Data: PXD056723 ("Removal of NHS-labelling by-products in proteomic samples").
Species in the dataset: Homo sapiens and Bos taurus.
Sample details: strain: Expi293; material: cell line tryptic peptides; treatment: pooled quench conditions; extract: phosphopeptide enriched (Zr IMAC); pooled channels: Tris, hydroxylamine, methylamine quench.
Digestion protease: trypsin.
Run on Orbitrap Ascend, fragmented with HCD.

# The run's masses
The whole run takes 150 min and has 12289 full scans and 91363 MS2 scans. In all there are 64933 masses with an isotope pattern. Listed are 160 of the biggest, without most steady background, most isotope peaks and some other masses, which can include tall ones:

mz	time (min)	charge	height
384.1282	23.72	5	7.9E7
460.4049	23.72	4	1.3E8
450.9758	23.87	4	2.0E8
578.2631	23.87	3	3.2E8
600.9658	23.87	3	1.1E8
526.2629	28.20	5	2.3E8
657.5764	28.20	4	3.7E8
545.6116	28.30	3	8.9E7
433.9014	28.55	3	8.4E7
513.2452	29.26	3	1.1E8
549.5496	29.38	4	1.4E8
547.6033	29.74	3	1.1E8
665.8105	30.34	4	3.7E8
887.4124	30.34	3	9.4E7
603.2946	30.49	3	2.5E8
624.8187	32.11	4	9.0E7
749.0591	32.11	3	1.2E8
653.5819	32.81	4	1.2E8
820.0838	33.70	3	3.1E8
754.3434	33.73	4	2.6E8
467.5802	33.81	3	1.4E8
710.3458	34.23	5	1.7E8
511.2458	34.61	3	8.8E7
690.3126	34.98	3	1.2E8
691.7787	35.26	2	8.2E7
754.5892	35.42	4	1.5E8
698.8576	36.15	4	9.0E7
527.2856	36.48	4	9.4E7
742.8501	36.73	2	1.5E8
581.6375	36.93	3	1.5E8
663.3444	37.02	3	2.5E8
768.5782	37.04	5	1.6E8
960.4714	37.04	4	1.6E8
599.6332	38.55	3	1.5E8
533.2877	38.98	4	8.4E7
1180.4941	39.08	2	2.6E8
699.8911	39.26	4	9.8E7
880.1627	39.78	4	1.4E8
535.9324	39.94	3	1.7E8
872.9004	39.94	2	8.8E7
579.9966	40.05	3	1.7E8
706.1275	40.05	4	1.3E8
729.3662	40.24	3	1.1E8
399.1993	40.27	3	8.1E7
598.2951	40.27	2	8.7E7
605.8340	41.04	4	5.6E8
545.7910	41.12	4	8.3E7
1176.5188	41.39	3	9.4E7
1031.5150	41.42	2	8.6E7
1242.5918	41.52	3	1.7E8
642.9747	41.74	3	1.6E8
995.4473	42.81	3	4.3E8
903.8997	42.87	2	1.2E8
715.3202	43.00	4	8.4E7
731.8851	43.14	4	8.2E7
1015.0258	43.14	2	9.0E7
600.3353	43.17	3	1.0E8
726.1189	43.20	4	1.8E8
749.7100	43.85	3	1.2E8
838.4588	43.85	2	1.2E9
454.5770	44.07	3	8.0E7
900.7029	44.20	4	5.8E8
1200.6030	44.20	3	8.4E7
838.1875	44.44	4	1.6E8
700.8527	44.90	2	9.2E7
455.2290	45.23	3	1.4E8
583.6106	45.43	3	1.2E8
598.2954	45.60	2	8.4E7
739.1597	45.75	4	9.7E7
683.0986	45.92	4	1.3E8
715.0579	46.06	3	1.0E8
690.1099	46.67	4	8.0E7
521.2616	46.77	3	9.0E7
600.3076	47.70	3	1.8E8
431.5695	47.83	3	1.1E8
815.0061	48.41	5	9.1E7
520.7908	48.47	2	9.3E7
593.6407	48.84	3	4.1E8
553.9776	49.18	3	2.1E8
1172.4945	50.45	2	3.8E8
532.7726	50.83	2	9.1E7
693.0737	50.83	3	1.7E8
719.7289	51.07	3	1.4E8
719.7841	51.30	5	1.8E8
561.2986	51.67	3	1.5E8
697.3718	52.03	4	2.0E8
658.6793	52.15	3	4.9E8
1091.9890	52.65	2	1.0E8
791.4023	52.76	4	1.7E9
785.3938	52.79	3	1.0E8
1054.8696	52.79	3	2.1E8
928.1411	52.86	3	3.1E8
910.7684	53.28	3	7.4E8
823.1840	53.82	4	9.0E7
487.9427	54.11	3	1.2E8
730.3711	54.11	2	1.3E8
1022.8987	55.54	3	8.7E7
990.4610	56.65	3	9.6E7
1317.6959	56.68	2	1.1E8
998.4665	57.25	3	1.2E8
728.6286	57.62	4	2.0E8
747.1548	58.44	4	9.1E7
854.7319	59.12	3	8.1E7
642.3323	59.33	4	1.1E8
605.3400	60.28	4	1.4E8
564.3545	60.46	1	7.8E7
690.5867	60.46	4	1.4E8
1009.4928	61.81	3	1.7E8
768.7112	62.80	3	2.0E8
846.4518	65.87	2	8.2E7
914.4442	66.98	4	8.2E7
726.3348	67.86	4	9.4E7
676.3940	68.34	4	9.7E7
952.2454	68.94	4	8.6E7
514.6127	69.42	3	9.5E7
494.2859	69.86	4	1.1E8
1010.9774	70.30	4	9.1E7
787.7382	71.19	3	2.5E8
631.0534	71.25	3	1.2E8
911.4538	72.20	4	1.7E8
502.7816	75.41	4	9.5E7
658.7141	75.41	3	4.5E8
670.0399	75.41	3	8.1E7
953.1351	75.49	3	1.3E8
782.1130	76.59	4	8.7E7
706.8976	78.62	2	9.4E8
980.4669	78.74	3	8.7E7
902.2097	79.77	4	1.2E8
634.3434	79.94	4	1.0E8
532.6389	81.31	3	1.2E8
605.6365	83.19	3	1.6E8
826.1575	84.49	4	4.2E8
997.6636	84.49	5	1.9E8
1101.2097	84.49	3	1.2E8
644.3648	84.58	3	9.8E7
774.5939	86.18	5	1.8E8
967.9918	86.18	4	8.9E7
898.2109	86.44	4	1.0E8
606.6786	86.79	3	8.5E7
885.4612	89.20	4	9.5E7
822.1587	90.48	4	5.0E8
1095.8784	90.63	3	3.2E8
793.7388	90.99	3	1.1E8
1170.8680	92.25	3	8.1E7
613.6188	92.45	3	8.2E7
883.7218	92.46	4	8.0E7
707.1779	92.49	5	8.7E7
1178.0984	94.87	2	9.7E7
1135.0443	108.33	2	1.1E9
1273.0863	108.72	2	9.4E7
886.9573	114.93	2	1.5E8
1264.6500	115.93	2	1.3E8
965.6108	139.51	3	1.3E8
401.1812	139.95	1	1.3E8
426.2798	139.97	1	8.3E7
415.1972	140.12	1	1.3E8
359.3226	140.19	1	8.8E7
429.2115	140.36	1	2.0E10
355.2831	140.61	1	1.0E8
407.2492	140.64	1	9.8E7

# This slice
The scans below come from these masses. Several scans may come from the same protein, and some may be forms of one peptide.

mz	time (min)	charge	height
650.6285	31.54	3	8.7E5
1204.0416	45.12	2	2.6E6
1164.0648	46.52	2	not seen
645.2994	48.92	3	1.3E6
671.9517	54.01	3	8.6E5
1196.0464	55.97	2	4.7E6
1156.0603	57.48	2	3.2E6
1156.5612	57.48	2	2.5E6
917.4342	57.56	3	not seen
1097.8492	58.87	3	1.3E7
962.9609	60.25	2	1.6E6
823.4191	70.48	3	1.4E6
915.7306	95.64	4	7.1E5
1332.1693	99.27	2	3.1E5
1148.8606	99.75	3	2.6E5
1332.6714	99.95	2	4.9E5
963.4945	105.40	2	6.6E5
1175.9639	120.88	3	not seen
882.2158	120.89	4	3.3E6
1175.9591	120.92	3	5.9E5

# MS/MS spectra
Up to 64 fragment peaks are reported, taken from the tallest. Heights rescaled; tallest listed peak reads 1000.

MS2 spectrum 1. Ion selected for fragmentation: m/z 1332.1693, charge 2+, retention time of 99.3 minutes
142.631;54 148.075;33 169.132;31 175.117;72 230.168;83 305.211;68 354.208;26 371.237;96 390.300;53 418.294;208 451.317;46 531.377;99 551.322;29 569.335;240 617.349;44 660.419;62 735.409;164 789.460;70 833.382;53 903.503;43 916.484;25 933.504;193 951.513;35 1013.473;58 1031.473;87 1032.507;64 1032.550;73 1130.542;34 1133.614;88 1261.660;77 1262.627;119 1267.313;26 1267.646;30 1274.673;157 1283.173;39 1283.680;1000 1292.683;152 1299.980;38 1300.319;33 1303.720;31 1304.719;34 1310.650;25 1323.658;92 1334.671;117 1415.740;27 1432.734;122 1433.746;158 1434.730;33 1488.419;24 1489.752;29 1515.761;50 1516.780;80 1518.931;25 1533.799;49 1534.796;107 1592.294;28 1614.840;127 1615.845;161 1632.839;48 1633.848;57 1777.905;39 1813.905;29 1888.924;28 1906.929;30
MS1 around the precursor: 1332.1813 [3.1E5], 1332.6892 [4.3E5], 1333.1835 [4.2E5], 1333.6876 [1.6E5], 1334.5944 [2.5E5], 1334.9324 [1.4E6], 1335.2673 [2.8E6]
Top candidate: (tmtpro)-LLEENETEAVTVPTPS(ph)PTPVR [confident]
Assigned peaks: 175.117 y1, 305.211 whole tag, 354.208 y3-17, 371.237 y3, 390.300 a1, 418.294 b1, 531.377 b2, 551.322 y5-18, 569.335 y5, 660.419 b3, 735.409 y7-98, 789.460 b4, 833.382 y7, 903.503 b5, 933.504 y9-98, 1013.473 y9-18, 1031.473 y9, 1032.550 b6, 1130.542 y10, 1133.614 y11-98, 1262.627 b8, 1283.173 p-98(2+), 1303.720 y13-98, 1304.719 y13-98 isotope, 1323.658 p-17(2+), 1432.734 b10, 1433.746 b10 isotope, 1515.761 b11-18, 1533.799 b11, 1614.840 b12-18, 1615.845 b12-18 isotope, 1632.839 b12, 1633.848 b12 isotope, 1813.905 b14-17

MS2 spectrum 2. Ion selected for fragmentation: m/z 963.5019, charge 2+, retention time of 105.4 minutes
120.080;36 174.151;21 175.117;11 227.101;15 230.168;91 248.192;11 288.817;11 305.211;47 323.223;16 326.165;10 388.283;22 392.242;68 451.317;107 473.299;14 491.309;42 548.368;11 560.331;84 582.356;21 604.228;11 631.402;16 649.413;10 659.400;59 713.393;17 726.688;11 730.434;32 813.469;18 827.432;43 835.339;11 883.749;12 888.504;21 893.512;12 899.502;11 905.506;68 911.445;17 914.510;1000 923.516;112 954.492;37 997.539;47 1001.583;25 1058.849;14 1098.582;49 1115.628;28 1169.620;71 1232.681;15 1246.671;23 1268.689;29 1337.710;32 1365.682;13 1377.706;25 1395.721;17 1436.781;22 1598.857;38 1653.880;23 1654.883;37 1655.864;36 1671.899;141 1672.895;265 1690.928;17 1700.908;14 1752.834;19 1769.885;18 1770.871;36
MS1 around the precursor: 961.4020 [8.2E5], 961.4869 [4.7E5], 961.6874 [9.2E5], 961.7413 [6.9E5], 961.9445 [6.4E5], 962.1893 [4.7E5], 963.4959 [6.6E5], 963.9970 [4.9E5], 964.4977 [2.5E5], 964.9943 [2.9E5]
Top candidate: (tmtpro)-SVS(ph)VATGLNMMK(tmtpro) [confident]
Assigned peaks: 305.211 whole tag, 392.242 b1, 451.317 y1, 473.299 b2-18, 491.309 b2, 560.331 b3-98, 582.356 y2, 659.400 b4-98, 713.393 y3, 730.434 b5-98, 827.432 y4, 888.504 b7-98, 911.445 b6-18, 914.510 p-98(2+), 954.492 p-18(2+), 997.539 y6, 1001.583 b8-98, 1098.582 y7, 1115.628 b9-98, 1169.620 y8, 1246.671 b10-98, 1268.689 y9, 1337.710 y10-98, 1377.706 b11-98, 1436.781 y11-98

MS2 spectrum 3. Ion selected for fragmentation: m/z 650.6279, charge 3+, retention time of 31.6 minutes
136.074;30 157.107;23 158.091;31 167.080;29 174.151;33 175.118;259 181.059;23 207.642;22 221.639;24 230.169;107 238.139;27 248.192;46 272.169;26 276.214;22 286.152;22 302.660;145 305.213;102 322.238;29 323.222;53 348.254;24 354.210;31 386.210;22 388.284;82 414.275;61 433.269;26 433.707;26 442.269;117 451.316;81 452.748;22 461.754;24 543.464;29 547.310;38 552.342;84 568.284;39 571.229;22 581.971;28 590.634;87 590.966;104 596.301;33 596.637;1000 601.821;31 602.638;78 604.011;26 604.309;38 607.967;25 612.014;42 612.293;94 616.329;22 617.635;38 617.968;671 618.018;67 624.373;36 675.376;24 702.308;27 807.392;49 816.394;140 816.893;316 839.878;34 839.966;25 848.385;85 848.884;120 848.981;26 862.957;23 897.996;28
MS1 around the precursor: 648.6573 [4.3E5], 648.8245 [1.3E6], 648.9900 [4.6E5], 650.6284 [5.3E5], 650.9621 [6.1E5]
Top candidate: (tmtpro)-HLS(ph)M(ox)QSFDESGRR [possible]; alternatively (tmtpro)-HIS(ph)M(ox)QSFDESGRR [possible]; alternatively (tmtpro)-HLSM(ox)QS(ph)FDESGRR [unlikely]
Assigned peaks, taking the likeliest candidate: 157.107 y1-18, 158.091 y1-17, 175.118 y1, 221.639 b1(2+), 238.139 y4(2+), 302.660 y5(2+), 305.213 whole tag, 386.210 b4-98(2+), 414.275 a1, 433.707 y7(2+), 442.269 b1, 604.309 y5, 617.968 p-98(3+), 624.373 b3-98, 702.308 y6-17, 848.385 y7-18

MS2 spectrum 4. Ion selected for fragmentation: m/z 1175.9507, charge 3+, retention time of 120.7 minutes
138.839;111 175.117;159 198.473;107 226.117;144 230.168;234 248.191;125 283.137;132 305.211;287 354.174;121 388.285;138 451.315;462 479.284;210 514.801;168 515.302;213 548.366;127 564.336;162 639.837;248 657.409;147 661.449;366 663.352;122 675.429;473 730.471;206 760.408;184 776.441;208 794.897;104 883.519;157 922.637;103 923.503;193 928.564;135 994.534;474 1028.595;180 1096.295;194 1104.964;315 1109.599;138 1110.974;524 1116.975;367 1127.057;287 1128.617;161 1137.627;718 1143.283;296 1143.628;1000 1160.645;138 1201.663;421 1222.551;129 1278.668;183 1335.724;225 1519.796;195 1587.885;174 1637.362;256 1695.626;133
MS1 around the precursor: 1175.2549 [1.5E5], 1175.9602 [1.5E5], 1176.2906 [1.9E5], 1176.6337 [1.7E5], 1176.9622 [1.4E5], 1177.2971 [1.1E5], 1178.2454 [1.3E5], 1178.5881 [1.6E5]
Top candidate: (tmtpro)-QTELFAHFIQPAAQK(tmtpro)T(ph)PTS(ph)PLK(tmtpro) [confident]
Assigned peaks: 305.211 whole tag, 451.315 y1, 639.837 b8(2+), 661.449 y3, 663.352 b3, 730.471 y4-98, 760.408 b10(2+), 776.441 b4, 923.503 b5, 928.564 y6-98, 994.534 b6, 1143.283 p-98(3+), 1201.663 b16-98(2+), 1278.668 b8, 1519.796 b10

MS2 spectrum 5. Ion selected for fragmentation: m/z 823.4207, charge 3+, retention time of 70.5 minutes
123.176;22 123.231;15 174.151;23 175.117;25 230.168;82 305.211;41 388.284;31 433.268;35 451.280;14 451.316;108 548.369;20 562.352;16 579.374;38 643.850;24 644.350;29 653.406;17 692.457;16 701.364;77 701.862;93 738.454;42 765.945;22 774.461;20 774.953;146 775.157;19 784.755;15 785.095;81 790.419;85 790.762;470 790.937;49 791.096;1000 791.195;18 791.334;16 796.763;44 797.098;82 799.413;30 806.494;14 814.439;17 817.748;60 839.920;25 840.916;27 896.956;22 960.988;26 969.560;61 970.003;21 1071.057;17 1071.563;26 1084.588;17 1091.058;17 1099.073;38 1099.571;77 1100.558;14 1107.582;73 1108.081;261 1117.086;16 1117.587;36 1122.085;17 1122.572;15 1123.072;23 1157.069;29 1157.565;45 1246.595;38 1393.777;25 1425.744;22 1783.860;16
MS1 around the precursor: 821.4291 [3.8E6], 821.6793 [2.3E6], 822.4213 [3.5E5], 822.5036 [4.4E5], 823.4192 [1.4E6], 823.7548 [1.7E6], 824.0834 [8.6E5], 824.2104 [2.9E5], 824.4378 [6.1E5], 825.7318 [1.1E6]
Top candidate: (tmtpro)-QLEDGRTLS(ph)DYNIQK(tmtpro) [likely]; alternatively (tmtpro)-QLEDGRT(ph)LSDYNIQK(tmtpro) [unlikely]
Assigned peaks, taking the likeliest candidate: 305.211 whole tag, 433.268 b1, 451.316 y1, 562.352 y2-17, 579.374 y2, 643.850 b9-98(2+), 644.350 b9-98(2+) isotope, 692.457 y3, 701.364 b10-98(2+), 701.862 b10-98(2+) isotope, 790.419 b4, 790.762 p-98(3+), 790.937 y11-98(2+), 791.096 p-98(3+) isotope, 806.494 y4, 817.748 p-17(3+), 839.920 y11(2+), 969.560 y5, 1084.588 y6

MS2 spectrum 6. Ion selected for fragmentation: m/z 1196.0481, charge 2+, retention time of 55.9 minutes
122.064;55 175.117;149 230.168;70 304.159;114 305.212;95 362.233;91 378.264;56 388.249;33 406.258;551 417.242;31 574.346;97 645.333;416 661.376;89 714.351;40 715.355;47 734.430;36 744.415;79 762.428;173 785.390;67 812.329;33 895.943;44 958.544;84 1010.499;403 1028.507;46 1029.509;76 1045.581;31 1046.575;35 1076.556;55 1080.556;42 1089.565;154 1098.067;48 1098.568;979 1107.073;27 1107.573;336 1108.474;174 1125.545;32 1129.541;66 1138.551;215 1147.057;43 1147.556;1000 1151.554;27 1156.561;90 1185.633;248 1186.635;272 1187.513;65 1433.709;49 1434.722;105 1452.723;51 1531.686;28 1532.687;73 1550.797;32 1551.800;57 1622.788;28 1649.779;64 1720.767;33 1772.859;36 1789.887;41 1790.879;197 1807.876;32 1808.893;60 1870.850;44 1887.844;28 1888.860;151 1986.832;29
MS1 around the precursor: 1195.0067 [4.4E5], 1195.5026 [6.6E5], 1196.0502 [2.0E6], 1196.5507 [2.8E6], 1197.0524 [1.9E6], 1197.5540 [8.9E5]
Top candidate: (tmtpro)-TPASTPVSGT(ph)PQAS(ph)PMIER [probable]; alternatively (tmtpro)-TPASTPVS(ph)GTPQAS(ph)PMIER [unlikely]
Assigned peaks, taking the likeliest candidate: 175.117 y1, 304.159 y2, 305.212 whole tag, 378.264 a1, 406.258 b1, 417.242 y3, 574.346 b3, 645.333 y5, 661.376 b4, 714.351 y6-98, 734.430 a5, 744.415 b5-18, 762.428 b5, 785.390 y7-98, 812.329 y6, 958.544 b7, 1010.499 y9-98, 1045.581 b8, 1046.575 b8 isotope, 1108.474 y9, 1147.057 p-98(2+), 1185.633 b10-98, 1186.635 b10-98 isotope, 1531.686 y14-98, 1887.844 y18-98

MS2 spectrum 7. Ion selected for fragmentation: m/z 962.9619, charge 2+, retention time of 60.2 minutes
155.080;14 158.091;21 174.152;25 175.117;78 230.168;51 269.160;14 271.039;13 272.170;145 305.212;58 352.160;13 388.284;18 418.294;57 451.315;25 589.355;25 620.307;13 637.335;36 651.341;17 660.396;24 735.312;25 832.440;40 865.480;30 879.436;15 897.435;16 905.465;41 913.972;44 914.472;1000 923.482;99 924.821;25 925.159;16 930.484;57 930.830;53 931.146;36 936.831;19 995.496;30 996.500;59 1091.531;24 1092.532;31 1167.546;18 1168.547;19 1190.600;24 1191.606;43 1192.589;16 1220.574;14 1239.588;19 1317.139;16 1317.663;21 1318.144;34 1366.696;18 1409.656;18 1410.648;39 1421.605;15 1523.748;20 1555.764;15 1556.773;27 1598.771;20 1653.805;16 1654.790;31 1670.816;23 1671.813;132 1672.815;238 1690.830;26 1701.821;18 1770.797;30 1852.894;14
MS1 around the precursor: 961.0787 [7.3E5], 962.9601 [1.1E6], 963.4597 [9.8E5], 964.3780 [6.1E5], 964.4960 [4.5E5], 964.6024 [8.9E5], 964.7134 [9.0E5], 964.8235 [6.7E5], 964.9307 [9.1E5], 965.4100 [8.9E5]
Top candidate: (tmtpro)-LGNAGDVC(cam)VPQAS(ph)PR [confident]
Assigned peaks: 158.091 y1-17, 175.117 y1, 272.170 y2, 305.212 whole tag, 418.294 b1, 589.355 b3, 637.335 y6-98, 660.396 b4, 735.312 y6, 832.440 b6, 913.972 p-98(2+), 914.472 b7-17, 995.496 y9-98, 1091.531 b8, 1092.532 b8 isotope, 1167.546 y11-98, 1168.547 y11-98 isotope, 1190.600 b9, 1409.656 y14-98, 1555.764 b13-98, 1556.773 b13-98 isotope

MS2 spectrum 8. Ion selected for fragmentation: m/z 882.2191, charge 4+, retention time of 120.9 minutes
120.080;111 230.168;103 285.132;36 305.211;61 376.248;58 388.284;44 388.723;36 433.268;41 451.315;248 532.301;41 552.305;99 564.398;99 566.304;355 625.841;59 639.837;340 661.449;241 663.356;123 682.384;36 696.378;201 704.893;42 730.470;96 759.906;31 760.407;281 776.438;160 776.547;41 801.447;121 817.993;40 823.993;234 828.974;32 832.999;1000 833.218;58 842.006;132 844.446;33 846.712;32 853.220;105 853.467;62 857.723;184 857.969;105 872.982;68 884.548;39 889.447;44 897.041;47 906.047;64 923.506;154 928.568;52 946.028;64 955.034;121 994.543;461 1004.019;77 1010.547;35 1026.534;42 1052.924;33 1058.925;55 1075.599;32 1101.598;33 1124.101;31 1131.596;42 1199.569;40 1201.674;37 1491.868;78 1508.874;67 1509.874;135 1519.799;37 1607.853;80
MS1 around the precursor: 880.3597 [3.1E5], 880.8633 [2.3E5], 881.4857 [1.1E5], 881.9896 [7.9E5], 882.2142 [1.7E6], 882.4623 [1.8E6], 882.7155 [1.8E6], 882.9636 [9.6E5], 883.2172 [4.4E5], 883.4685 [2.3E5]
Same neutral mass as scan 4, at another charge and at about the same time. Recurring here: that scan's b4, b5, b6, b8(2+), b10, b10(2+), y1 and y3.
Top candidate: (tmtpro)-QTELFAHFIQPAAQK(tmtpro)T(ph)PTS(ph)PLK(tmtpro) [probable]
Assigned peaks: 120.080 Imm-F, 285.132 internal HF, 305.211 whole tag, 433.268 b1, 451.315 y1, 564.398 y2, 566.304 b7(2+), 639.837 b8(2+), 661.449 y3, 663.356 b3, 696.378 b9(2+), 730.470 y4-98, 760.407 b10(2+), 776.438 b4, 844.446 b12(2+), 857.723 p-98(4+), 857.969 p-98(4+) isotope, 923.506 b5, 928.568 y6-98, 955.034 y12-98(2+), 994.543 b6, 1004.019 y12(2+), 1075.599 y14-98(2+), 1131.596 b7, 1201.674 b16-98(2+), 1519.799 b10

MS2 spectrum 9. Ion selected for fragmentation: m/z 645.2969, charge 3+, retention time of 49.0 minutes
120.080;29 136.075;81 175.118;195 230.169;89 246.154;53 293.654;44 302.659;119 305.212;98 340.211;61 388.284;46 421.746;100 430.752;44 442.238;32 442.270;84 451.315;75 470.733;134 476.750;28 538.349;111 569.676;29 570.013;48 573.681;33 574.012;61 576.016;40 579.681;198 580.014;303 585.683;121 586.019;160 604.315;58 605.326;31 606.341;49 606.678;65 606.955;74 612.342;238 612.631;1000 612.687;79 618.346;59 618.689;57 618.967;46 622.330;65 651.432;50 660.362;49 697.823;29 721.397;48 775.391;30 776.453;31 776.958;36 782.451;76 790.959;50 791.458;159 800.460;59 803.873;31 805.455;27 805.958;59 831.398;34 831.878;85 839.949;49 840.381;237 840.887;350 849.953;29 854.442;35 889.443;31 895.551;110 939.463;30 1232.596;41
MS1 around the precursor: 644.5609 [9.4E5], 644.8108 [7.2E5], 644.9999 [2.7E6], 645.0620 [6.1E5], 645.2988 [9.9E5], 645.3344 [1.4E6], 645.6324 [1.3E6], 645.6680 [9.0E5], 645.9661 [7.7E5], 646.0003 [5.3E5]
Top candidate: (tmtpro)-HLS(ph)MQSFDESGRR [unlikely]; alternatively (tmtpro)-HIS(ph)MQSFDESGRR [unlikely]; alternatively (tmtpro)-HLSMQS(ph)FDESGRR [unlikely]
Assigned peaks, taking the likeliest candidate: 120.080 Imm-F, 175.118 y1, 293.654 y5-18(2+), 302.659 y5(2+), 305.212 whole tag, 442.238 b5-98(2+), 442.270 b1, 604.315 y5, 612.631 p-98(3+), 697.823 y12-98(2+), 831.398 b12-98(2+), 1232.596 b8-98

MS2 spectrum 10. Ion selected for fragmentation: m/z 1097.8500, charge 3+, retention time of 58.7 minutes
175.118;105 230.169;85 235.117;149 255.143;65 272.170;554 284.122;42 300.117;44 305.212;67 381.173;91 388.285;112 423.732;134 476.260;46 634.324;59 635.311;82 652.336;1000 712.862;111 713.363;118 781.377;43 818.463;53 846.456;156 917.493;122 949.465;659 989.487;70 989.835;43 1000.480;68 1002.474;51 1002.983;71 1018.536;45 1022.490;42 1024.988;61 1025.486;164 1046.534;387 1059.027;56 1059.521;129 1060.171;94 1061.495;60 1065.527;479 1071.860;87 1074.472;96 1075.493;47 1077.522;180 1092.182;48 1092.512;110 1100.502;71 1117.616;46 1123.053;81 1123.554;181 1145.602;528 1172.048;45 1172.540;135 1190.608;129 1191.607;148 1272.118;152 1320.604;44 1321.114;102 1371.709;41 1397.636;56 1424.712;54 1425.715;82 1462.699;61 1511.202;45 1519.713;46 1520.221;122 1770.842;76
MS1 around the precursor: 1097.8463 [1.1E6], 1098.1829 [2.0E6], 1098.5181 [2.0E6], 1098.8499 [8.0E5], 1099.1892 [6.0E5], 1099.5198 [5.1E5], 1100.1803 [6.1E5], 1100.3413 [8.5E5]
Top candidate: (ac)-ADANK(tmtpro)AEVPGATGGDS(ph)PHLQPAEPPGEPR [probable]; alternatively (ac)-ADANK(tmtpro)AEVPGAT(ph)GGDSPHLQPAEPPGEPR [unlikely]
Assigned peaks, taking the likeliest candidate: 175.118 y1, 235.117 internal PH, 255.143 y2-17, 272.170 y2, 284.122 internal PGE, 300.117 b3, 305.212 whole tag, 381.173 internal EPPG, 423.732 b5(2+), 476.260 internal PHLQ, 634.324 y6-18, 635.311 y6-17, 652.336 y6, 712.862 y13(2+), 713.363 y13(2+) isotope, 781.377 y7, 818.463 a5, 846.456 b5, 917.493 b6, 949.465 y9, 1002.474 b18-98(2+), 1002.983 b18-98(2+) isotope, 1018.536 a7, 1024.988 y21-98(2+), 1046.534 b7, 1059.027 b19-98(2+), 1059.521 y10-18, 1060.171 y28(3+), 1077.522 y10, 1092.182 p-17(3+), 1092.512 p-17(3+) isotope, 1123.053 b20-98(2+), 1123.554 b20-98(2+) isotope, 1145.602 b8, 1172.048 b20(2+), 1190.608 y11, 1191.607 y11 isotope, 1320.604 b23(2+), 1321.114 b23(2+) isotope, 1424.712 y13, 1425.715 y13 isotope

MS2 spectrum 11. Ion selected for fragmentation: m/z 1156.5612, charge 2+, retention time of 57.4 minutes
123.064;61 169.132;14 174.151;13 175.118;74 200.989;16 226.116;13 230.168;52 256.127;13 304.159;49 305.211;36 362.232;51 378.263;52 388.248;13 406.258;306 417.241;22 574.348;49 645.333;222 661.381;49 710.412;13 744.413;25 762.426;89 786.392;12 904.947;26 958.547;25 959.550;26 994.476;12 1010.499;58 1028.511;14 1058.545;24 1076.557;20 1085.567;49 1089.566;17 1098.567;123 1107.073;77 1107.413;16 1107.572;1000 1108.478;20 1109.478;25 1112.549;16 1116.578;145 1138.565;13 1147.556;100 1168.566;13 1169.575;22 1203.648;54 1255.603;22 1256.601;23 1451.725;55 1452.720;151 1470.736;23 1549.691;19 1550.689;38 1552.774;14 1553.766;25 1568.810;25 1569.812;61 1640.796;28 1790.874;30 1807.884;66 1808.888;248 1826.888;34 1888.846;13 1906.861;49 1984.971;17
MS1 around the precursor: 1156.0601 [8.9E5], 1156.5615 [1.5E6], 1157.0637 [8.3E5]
Top candidate: (tmtpro)-TPASTPVSGTPQAS(ph)PMIER at M+1 [confident]
Assigned peaks: 175.118 y1, 256.127 internal PAS, 304.159 y2, 305.211 whole tag, 378.263 a1, 406.258 b1, 417.241 y3, 574.348 b3, 645.333 y5, 661.381 b4, 744.413 b5-18, 762.426 b5, 958.547 b7, 959.550 b7 isotope, 1010.499 y9-98, 1107.073 p-98(2+), 1107.572 p-98(2+) isotope, 1108.478 y9, 1109.478 y9 isotope, 1147.556 p-17(2+), 1168.566 y11-98, 1169.575 y11-98 isotope, 1203.648 b10, 1255.603 y12-98, 1256.601 y12-98 isotope, 1451.725 y14-98, 1452.720 y14-98 isotope, 1549.691 y14, 1550.689 y14 isotope, 1552.774 y15-98, 1553.766 y15-98 isotope, 1568.810 b14-98, 1569.812 b14-98 isotope, 1807.884 y18-98, 1808.888 y18-98 isotope, 1888.846 y18-17

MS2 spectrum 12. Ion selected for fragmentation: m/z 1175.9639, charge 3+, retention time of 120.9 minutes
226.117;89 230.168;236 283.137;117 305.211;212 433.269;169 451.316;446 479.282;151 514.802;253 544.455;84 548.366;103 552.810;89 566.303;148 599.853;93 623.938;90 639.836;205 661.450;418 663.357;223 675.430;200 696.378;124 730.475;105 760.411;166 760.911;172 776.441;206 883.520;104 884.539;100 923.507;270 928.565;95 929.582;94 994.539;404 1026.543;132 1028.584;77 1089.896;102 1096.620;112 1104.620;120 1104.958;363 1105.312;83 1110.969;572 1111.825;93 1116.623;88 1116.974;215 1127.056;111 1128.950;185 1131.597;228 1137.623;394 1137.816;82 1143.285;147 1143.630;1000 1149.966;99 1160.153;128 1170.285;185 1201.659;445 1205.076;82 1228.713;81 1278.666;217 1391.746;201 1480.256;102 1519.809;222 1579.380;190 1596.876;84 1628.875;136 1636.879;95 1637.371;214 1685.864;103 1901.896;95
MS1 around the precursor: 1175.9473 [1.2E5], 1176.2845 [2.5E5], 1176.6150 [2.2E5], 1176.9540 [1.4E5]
Same neutral mass as scan 8, in a different charge state and at about the same time. Shared peaks include that scan's b7, b7(2+), b8(2+), b9(2+), b10, b10(2+), y1 and y3.
Top candidate: (tmtpro)-QTELFAHFIQPAAQK(tmtpro)T(ph)PTS(ph)PLK(tmtpro) [probable]
Assigned peaks: 226.117 internal QP, 305.211 whole tag, 433.269 b1, 451.316 y1, 566.303 b7(2+), 639.836 b8(2+), 661.450 y3, 663.357 b3, 696.378 b9(2+), 730.475 y4-98, 760.411 b10(2+), 760.911 b10(2+) isotope, 776.441 b4, 923.507 b5, 928.565 y6-98, 994.539 b6, 1026.543 y6, 1131.597 b7, 1143.285 p-98(3+), 1160.153 b15(2+), 1170.285 p-17(3+), 1201.659 b16-98(2+), 1278.666 b8, 1391.746 b9, 1519.809 b10

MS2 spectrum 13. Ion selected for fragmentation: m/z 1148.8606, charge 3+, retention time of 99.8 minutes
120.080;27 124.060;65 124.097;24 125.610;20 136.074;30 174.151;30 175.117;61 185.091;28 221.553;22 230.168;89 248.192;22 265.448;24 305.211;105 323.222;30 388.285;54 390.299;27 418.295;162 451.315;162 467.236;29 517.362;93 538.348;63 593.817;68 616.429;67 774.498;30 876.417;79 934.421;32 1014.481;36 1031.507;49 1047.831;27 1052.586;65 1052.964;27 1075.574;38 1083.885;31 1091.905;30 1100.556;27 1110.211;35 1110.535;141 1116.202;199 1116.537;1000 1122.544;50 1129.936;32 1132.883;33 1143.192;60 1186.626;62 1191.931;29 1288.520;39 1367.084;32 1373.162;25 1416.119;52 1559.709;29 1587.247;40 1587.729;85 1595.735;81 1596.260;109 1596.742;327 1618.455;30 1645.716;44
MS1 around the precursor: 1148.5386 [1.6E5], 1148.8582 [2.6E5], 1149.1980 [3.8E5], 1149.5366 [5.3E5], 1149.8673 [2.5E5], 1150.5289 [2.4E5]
Top candidate: (tmtpro)-LVVGTYDSSNAS(ph)DSEFSDFETSRDK(tmtpro) [unlikely]; alternatively (tmtpro)-LVVGTYDS(ph)SNASDSEFSDFETSRDK(tmtpro) [unlikely]; alternatively (tmtpro)-LVVGTYDSS(ph)NASDSEFSDFETSRDK(tmtpro) [unlikely]
Assigned peaks, taking the likeliest candidate: 120.080 Imm-F, 136.074 Imm-Y, 305.211 whole tag, 390.299 a1, 418.295 b1, 451.315 y1, 517.362 b2, 593.817 y7(2+), 616.429 b3, 774.498 b5, 876.417 y12(2+), 1052.586 b7, 1116.202 p-98(3+), 1143.192 p-17(3+), 1186.626 y7

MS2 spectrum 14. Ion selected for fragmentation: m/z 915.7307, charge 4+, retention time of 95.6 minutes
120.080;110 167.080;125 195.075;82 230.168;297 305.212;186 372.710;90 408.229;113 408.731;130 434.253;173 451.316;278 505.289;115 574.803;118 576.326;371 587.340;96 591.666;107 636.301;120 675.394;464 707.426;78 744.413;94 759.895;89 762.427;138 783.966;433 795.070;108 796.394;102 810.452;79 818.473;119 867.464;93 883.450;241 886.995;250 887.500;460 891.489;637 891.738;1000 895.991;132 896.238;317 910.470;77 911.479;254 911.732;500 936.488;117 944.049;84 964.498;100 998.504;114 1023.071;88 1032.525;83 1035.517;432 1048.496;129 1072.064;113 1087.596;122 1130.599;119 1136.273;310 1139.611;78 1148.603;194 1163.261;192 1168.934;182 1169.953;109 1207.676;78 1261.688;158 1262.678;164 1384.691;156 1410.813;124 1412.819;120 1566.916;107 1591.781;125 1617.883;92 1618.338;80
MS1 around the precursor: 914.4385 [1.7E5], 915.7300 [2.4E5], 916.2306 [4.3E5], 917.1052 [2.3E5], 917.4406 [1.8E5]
Top candidate: (tmtpro)-EAAVSASDILQESAIHS(ph)PGTVEK(tmtpro)EAK(tmtpro) [probable]
Assigned peaks: 305.212 whole tag, 434.253 b1, 451.316 y1, 505.289 b2, 576.326 b3, 675.394 b4, 744.413 b5-18, 762.427 b5, 783.966 y9(2+), 818.473 y10-98(2+), 867.464 y10(2+), 911.479 p-17(4+), 911.732 p-17(4+) isotope, 998.504 b17-98(2+), 1035.517 b8, 1130.599 b9-18, 1148.603 b9, 1207.676 y17-98(2+), 1261.688 b10, 1566.916 y9

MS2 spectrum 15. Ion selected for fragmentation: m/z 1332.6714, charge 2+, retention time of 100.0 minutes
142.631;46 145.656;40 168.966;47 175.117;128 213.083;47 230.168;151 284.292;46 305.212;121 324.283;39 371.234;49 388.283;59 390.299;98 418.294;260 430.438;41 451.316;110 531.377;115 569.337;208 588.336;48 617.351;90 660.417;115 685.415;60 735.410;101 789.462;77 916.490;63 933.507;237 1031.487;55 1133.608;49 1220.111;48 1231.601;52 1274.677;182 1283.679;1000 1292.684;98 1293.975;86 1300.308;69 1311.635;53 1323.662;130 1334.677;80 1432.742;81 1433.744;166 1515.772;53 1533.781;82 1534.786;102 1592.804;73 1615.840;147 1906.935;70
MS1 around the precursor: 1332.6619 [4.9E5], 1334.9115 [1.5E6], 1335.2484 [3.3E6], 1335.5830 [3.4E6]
Top candidate: (tmtpro)-LLEENETEAVTVPTPS(ph)PTPVR at M+1 [probable]
Assigned peaks: 175.117 y1, 305.212 whole tag, 371.234 y3, 390.299 a1, 418.294 b1, 531.377 b2, 569.337 y5, 660.417 b3, 735.410 y7-98, 789.462 b4, 933.507 y9-98, 1031.487 y9, 1133.608 b7, 1231.601 y11, 1323.662 p-17(2+), 1432.742 b10, 1433.744 b10 isotope, 1515.772 b11-18, 1533.781 b11, 1534.786 b11 isotope, 1615.840 b12-17

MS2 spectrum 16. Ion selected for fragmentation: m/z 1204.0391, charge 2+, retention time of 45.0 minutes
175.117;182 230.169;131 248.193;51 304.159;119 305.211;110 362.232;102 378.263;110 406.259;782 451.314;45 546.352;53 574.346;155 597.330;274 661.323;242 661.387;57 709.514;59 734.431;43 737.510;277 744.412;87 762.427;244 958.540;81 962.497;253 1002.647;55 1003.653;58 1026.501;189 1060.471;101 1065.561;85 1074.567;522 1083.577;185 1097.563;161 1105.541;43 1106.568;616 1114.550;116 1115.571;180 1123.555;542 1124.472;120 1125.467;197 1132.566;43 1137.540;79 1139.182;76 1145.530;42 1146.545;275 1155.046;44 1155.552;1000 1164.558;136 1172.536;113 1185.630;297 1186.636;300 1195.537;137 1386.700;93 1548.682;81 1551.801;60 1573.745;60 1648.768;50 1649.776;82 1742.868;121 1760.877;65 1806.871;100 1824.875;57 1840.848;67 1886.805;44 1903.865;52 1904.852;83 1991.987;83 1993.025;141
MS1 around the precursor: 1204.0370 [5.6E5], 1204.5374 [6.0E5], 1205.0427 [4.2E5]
Compared with scan 6, this peptide measures about 15.98 Da heavier. Shared peaks include that scan's b1, b3, b5, b7, y1 and y2. Moved by the same mass: that scan's y5 to 661.323, y9 to 1124.472.
Top candidate: (tmtpro)-TPASTPVSGT(ph)PQAS(ph)PM(ox)IER [likely]; alternatively (tmtpro)-TPASTPVS(ph)GTPQAS(ph)PM(ox)IER [unlikely]
Assigned peaks, taking the likeliest candidate: 175.117 y1, 304.159 y2, 305.211 whole tag, 378.263 a1, 406.259 b1, 546.352 a3, 574.346 b3, 597.330 y5-64, 661.323 y5, 734.431 a5, 744.412 b5-18, 762.427 b5, 958.540 b7, 1026.501 y9-98, 1060.471 y9-64, 1124.472 y9, 1155.046 p-98(2+), 1185.630 b10-98, 1186.636 b10-98 isotope, 1195.537 p-17(2+), 1648.768 b14-98, 1649.776 b14-98 isotope

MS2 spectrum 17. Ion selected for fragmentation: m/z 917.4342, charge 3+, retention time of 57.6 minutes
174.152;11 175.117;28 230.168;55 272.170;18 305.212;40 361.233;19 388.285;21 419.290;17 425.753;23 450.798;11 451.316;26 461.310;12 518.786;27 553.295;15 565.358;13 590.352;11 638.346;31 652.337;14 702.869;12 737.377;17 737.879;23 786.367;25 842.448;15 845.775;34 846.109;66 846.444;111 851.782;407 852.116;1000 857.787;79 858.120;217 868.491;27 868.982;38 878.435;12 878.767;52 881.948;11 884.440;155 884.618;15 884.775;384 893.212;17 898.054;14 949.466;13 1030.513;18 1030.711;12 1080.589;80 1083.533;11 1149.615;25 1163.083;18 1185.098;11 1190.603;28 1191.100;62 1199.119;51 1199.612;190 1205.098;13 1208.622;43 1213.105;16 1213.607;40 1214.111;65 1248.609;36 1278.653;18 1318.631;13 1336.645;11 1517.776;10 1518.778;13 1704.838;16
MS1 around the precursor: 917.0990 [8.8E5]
Against scan 10, this peptide measures about 541.25 Da lighter. Shared peaks include that scan's y1, y2, y6, y9 and y11.
Top candidate: (tmtpro)-AEVPGATGGDS(ph)PHLQPAEPPGEPR [possible]; alternatively (tmtpro)-AEVPGAT(ph)GGDSPHLQPAEPPGEPR [unlikely]
Assigned peaks, taking the likeliest candidate: 175.117 y1, 272.170 y2, 305.212 whole tag, 652.337 y6, 884.775 p-98(3+), 949.466 y9, 1190.603 y11

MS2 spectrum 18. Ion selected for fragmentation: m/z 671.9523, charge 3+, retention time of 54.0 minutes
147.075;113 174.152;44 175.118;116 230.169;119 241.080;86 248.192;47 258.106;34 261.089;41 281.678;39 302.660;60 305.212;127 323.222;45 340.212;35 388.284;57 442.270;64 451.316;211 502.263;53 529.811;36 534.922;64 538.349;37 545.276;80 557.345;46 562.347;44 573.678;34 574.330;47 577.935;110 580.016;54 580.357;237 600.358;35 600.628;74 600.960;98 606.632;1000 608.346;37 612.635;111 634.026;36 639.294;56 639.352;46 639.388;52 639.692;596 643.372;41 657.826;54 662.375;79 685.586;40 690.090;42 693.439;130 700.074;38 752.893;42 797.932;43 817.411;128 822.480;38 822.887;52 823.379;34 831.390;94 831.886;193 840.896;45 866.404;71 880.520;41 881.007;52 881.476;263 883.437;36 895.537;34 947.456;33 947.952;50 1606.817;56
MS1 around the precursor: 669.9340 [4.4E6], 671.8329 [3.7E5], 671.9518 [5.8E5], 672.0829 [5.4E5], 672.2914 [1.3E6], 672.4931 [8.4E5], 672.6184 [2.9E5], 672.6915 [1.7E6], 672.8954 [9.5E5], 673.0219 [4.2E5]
Top candidate: (tmtpro)-HLS(ph)MQS(ph)FDESGRR [unlikely]; alternatively (tmtpro)-HIS(ph)MQS(ph)FDESGRR [unlikely]
Assigned peaks, taking the likeliest candidate: 175.118 y1, 302.660 y5(2+), 305.212 whole tag, 442.270 b1, 639.294 p-98(3+), 866.404 y7

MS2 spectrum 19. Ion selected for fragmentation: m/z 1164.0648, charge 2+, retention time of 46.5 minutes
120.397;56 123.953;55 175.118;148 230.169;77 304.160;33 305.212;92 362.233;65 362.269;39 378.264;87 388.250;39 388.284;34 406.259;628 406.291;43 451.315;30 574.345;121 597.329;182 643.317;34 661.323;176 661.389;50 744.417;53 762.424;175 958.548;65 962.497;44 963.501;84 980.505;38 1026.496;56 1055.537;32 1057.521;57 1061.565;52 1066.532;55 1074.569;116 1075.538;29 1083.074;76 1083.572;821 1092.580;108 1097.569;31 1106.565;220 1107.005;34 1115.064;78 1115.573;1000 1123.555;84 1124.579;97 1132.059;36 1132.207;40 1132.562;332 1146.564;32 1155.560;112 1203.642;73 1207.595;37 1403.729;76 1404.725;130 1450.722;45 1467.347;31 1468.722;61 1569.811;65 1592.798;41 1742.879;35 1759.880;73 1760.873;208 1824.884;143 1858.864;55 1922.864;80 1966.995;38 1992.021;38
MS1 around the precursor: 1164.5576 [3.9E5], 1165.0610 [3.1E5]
Compared with scan 6, this peptide measures about 63.97 Da lighter. Shared peaks include that scan's b1, b3, b4, b5, b7, y1 and y2.
Top candidate: (tmtpro)-TPASTPVSGTPQAS(ph)PM(ox)IER [confident]
Assigned peaks: 175.118 y1, 304.160 y2, 305.212 whole tag, 378.264 a1, 406.259 b1, 574.345 b3, 597.329 y5-64, 643.317 y5-18, 661.323 y5, 661.389 b4, 744.417 b5-18, 762.424 b5, 958.548 b7, 1026.496 y9-98, 1115.064 p-98(2+), 1132.059 p-64(2+), 1155.560 p-17(2+), 1203.642 b10

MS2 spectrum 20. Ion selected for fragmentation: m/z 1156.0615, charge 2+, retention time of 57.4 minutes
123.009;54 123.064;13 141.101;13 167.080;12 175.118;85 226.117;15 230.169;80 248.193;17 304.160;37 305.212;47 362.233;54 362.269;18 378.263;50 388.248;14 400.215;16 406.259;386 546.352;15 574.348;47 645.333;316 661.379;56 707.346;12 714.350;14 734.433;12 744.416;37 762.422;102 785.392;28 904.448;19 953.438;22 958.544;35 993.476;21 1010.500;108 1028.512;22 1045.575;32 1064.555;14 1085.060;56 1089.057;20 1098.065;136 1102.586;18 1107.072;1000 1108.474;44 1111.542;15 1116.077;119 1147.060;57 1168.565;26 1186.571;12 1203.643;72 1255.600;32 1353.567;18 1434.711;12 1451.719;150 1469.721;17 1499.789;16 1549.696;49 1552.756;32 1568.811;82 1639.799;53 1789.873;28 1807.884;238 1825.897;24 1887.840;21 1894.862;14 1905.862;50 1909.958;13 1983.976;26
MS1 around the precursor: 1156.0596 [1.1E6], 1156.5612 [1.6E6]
Compared with scan 6, this peptide measures about 79.97 Da lighter. The peaks in common include scan 6's b4, b5, b7, b8, y1, y2, y5 and y9.
Top candidate: (tmtpro)-TPASTPVSGTPQAS(ph)PMIER [confident]
Assigned peaks: 175.118 y1, 226.117 internal PQ, 304.160 y2, 305.212 whole tag, 378.263 a1, 400.215 y3-17, 406.259 b1, 546.352 a3, 574.348 b3, 645.333 y5, 661.379 b4, 714.350 y6-98, 734.433 a5, 744.416 b5-18, 762.422 b5, 785.392 y7-98, 904.448 y18-98(2+), 953.438 y18(2+), 958.544 b7, 1010.500 y9-98, 1045.575 b8, 1107.072 p-98(2+), 1108.474 y9, 1111.542 y10-98, 1147.060 p-18(2+), 1168.565 y11-98, 1203.643 b10, 1255.600 y12-98, 1353.567 y12, 1451.719 y14-98, 1499.789 b13, 1549.696 y14, 1552.756 y15-98, 1568.811 b14-98, 1639.799 y16-98, 1807.884 y18-98, 1887.840 y18-18, 1894.862 b16, 1905.862 y18

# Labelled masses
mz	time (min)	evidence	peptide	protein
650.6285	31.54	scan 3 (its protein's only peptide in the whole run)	(tmtpro)-HLS(ph)M(ox)QSFDESGRR (site uncertain)	NIN (rests on one peptide)
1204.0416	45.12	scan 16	(tmtpro)-TPASTPVSGT(ph)PQAS(ph)PM(ox)IER (site uncertain)	BAIAP2L1
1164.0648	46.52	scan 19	(tmtpro)-TPASTPVSGTPQAS(ph)PM(ox)IER	BAIAP2L1
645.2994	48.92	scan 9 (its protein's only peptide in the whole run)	(tmtpro)-HLS(ph)MQSFDESGRR (site uncertain)	NIN (rests on one peptide)
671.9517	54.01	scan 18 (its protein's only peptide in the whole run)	(tmtpro)-HLS(ph)MQS(ph)FDESGRR (only a guess)	NIN, if the peptide is right (rests on one peptide)
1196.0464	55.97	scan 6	(tmtpro)-TPASTPVSGT(ph)PQAS(ph)PMIER (site uncertain)	BAIAP2L1
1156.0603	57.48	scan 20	(tmtpro)-TPASTPVSGTPQAS(ph)PMIER	BAIAP2L1
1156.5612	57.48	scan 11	(tmtpro)-TPASTPVSGTPQAS(ph)PMIER at M+1	BAIAP2L1
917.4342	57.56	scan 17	(tmtpro)-AEVPGATGGDS(ph)PHLQPAEPPGEPR (uncertain)	MYEF2, if the peptide is right
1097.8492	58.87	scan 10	(ac)-ADANK(tmtpro)AEVPGATGGDS(ph)PHLQPAEPPGEPR (site uncertain)	MYEF2
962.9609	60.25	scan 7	(tmtpro)-LGNAGDVC(cam)VPQAS(ph)PR	CCDC8
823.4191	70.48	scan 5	(tmtpro)-QLEDGRTLS(ph)DYNIQK(tmtpro) (site uncertain)	RPS27A (or a close relative)
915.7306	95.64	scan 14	(tmtpro)-EAAVSASDILQESAIHS(ph)PGTVEK(tmtpro)EAK(tmtpro)	CUSTOS
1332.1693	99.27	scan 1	(tmtpro)-LLEENETEAVTVPTPS(ph)PTPVR	BAIAP2L1
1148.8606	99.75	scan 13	(tmtpro)-LVVGTYDSSNAS(ph)DSEFSDFETSRDK(tmtpro) (site uncertain)	CCDC8
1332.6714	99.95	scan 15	(tmtpro)-LLEENETEAVTVPTPS(ph)PTPVR at M+1	BAIAP2L1
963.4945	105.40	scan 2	(tmtpro)-SVS(ph)VATGLNMMK(tmtpro)	BAIAP2L1
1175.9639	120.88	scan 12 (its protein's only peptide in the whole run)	(tmtpro)-QTELFAHFIQPAAQK(tmtpro)T(ph)PTS(ph)PLK(tmtpro)	SMARCA5 (rests on one peptide)
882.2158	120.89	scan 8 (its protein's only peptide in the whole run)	(tmtpro)-QTELFAHFIQPAAQK(tmtpro)T(ph)PTS(ph)PLK(tmtpro)	SMARCA5 (rests on one peptide)
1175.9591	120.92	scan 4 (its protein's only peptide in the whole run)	(tmtpro)-QTELFAHFIQPAAQK(tmtpro)T(ph)PTS(ph)PLK(tmtpro)	SMARCA5 (rests on one peptide)

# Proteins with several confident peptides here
- Scans 1, 2, 6, 11, 15, 16, 19 and 20: 3 peptides of BAR/IMD domain-containing adapter protein 2-like 1 (BAIAP2L1, Q9UHR4). These scans cover residues 248-266, 329-340 and 399-419 of its 511 residues.
- Scans 7 and 13: 2 peptides of Coiled-coil domain-containing protein 8 (CCDC8, Q9H0W5). These scans cover residues 92-116 and 249-263 of its 538 residues.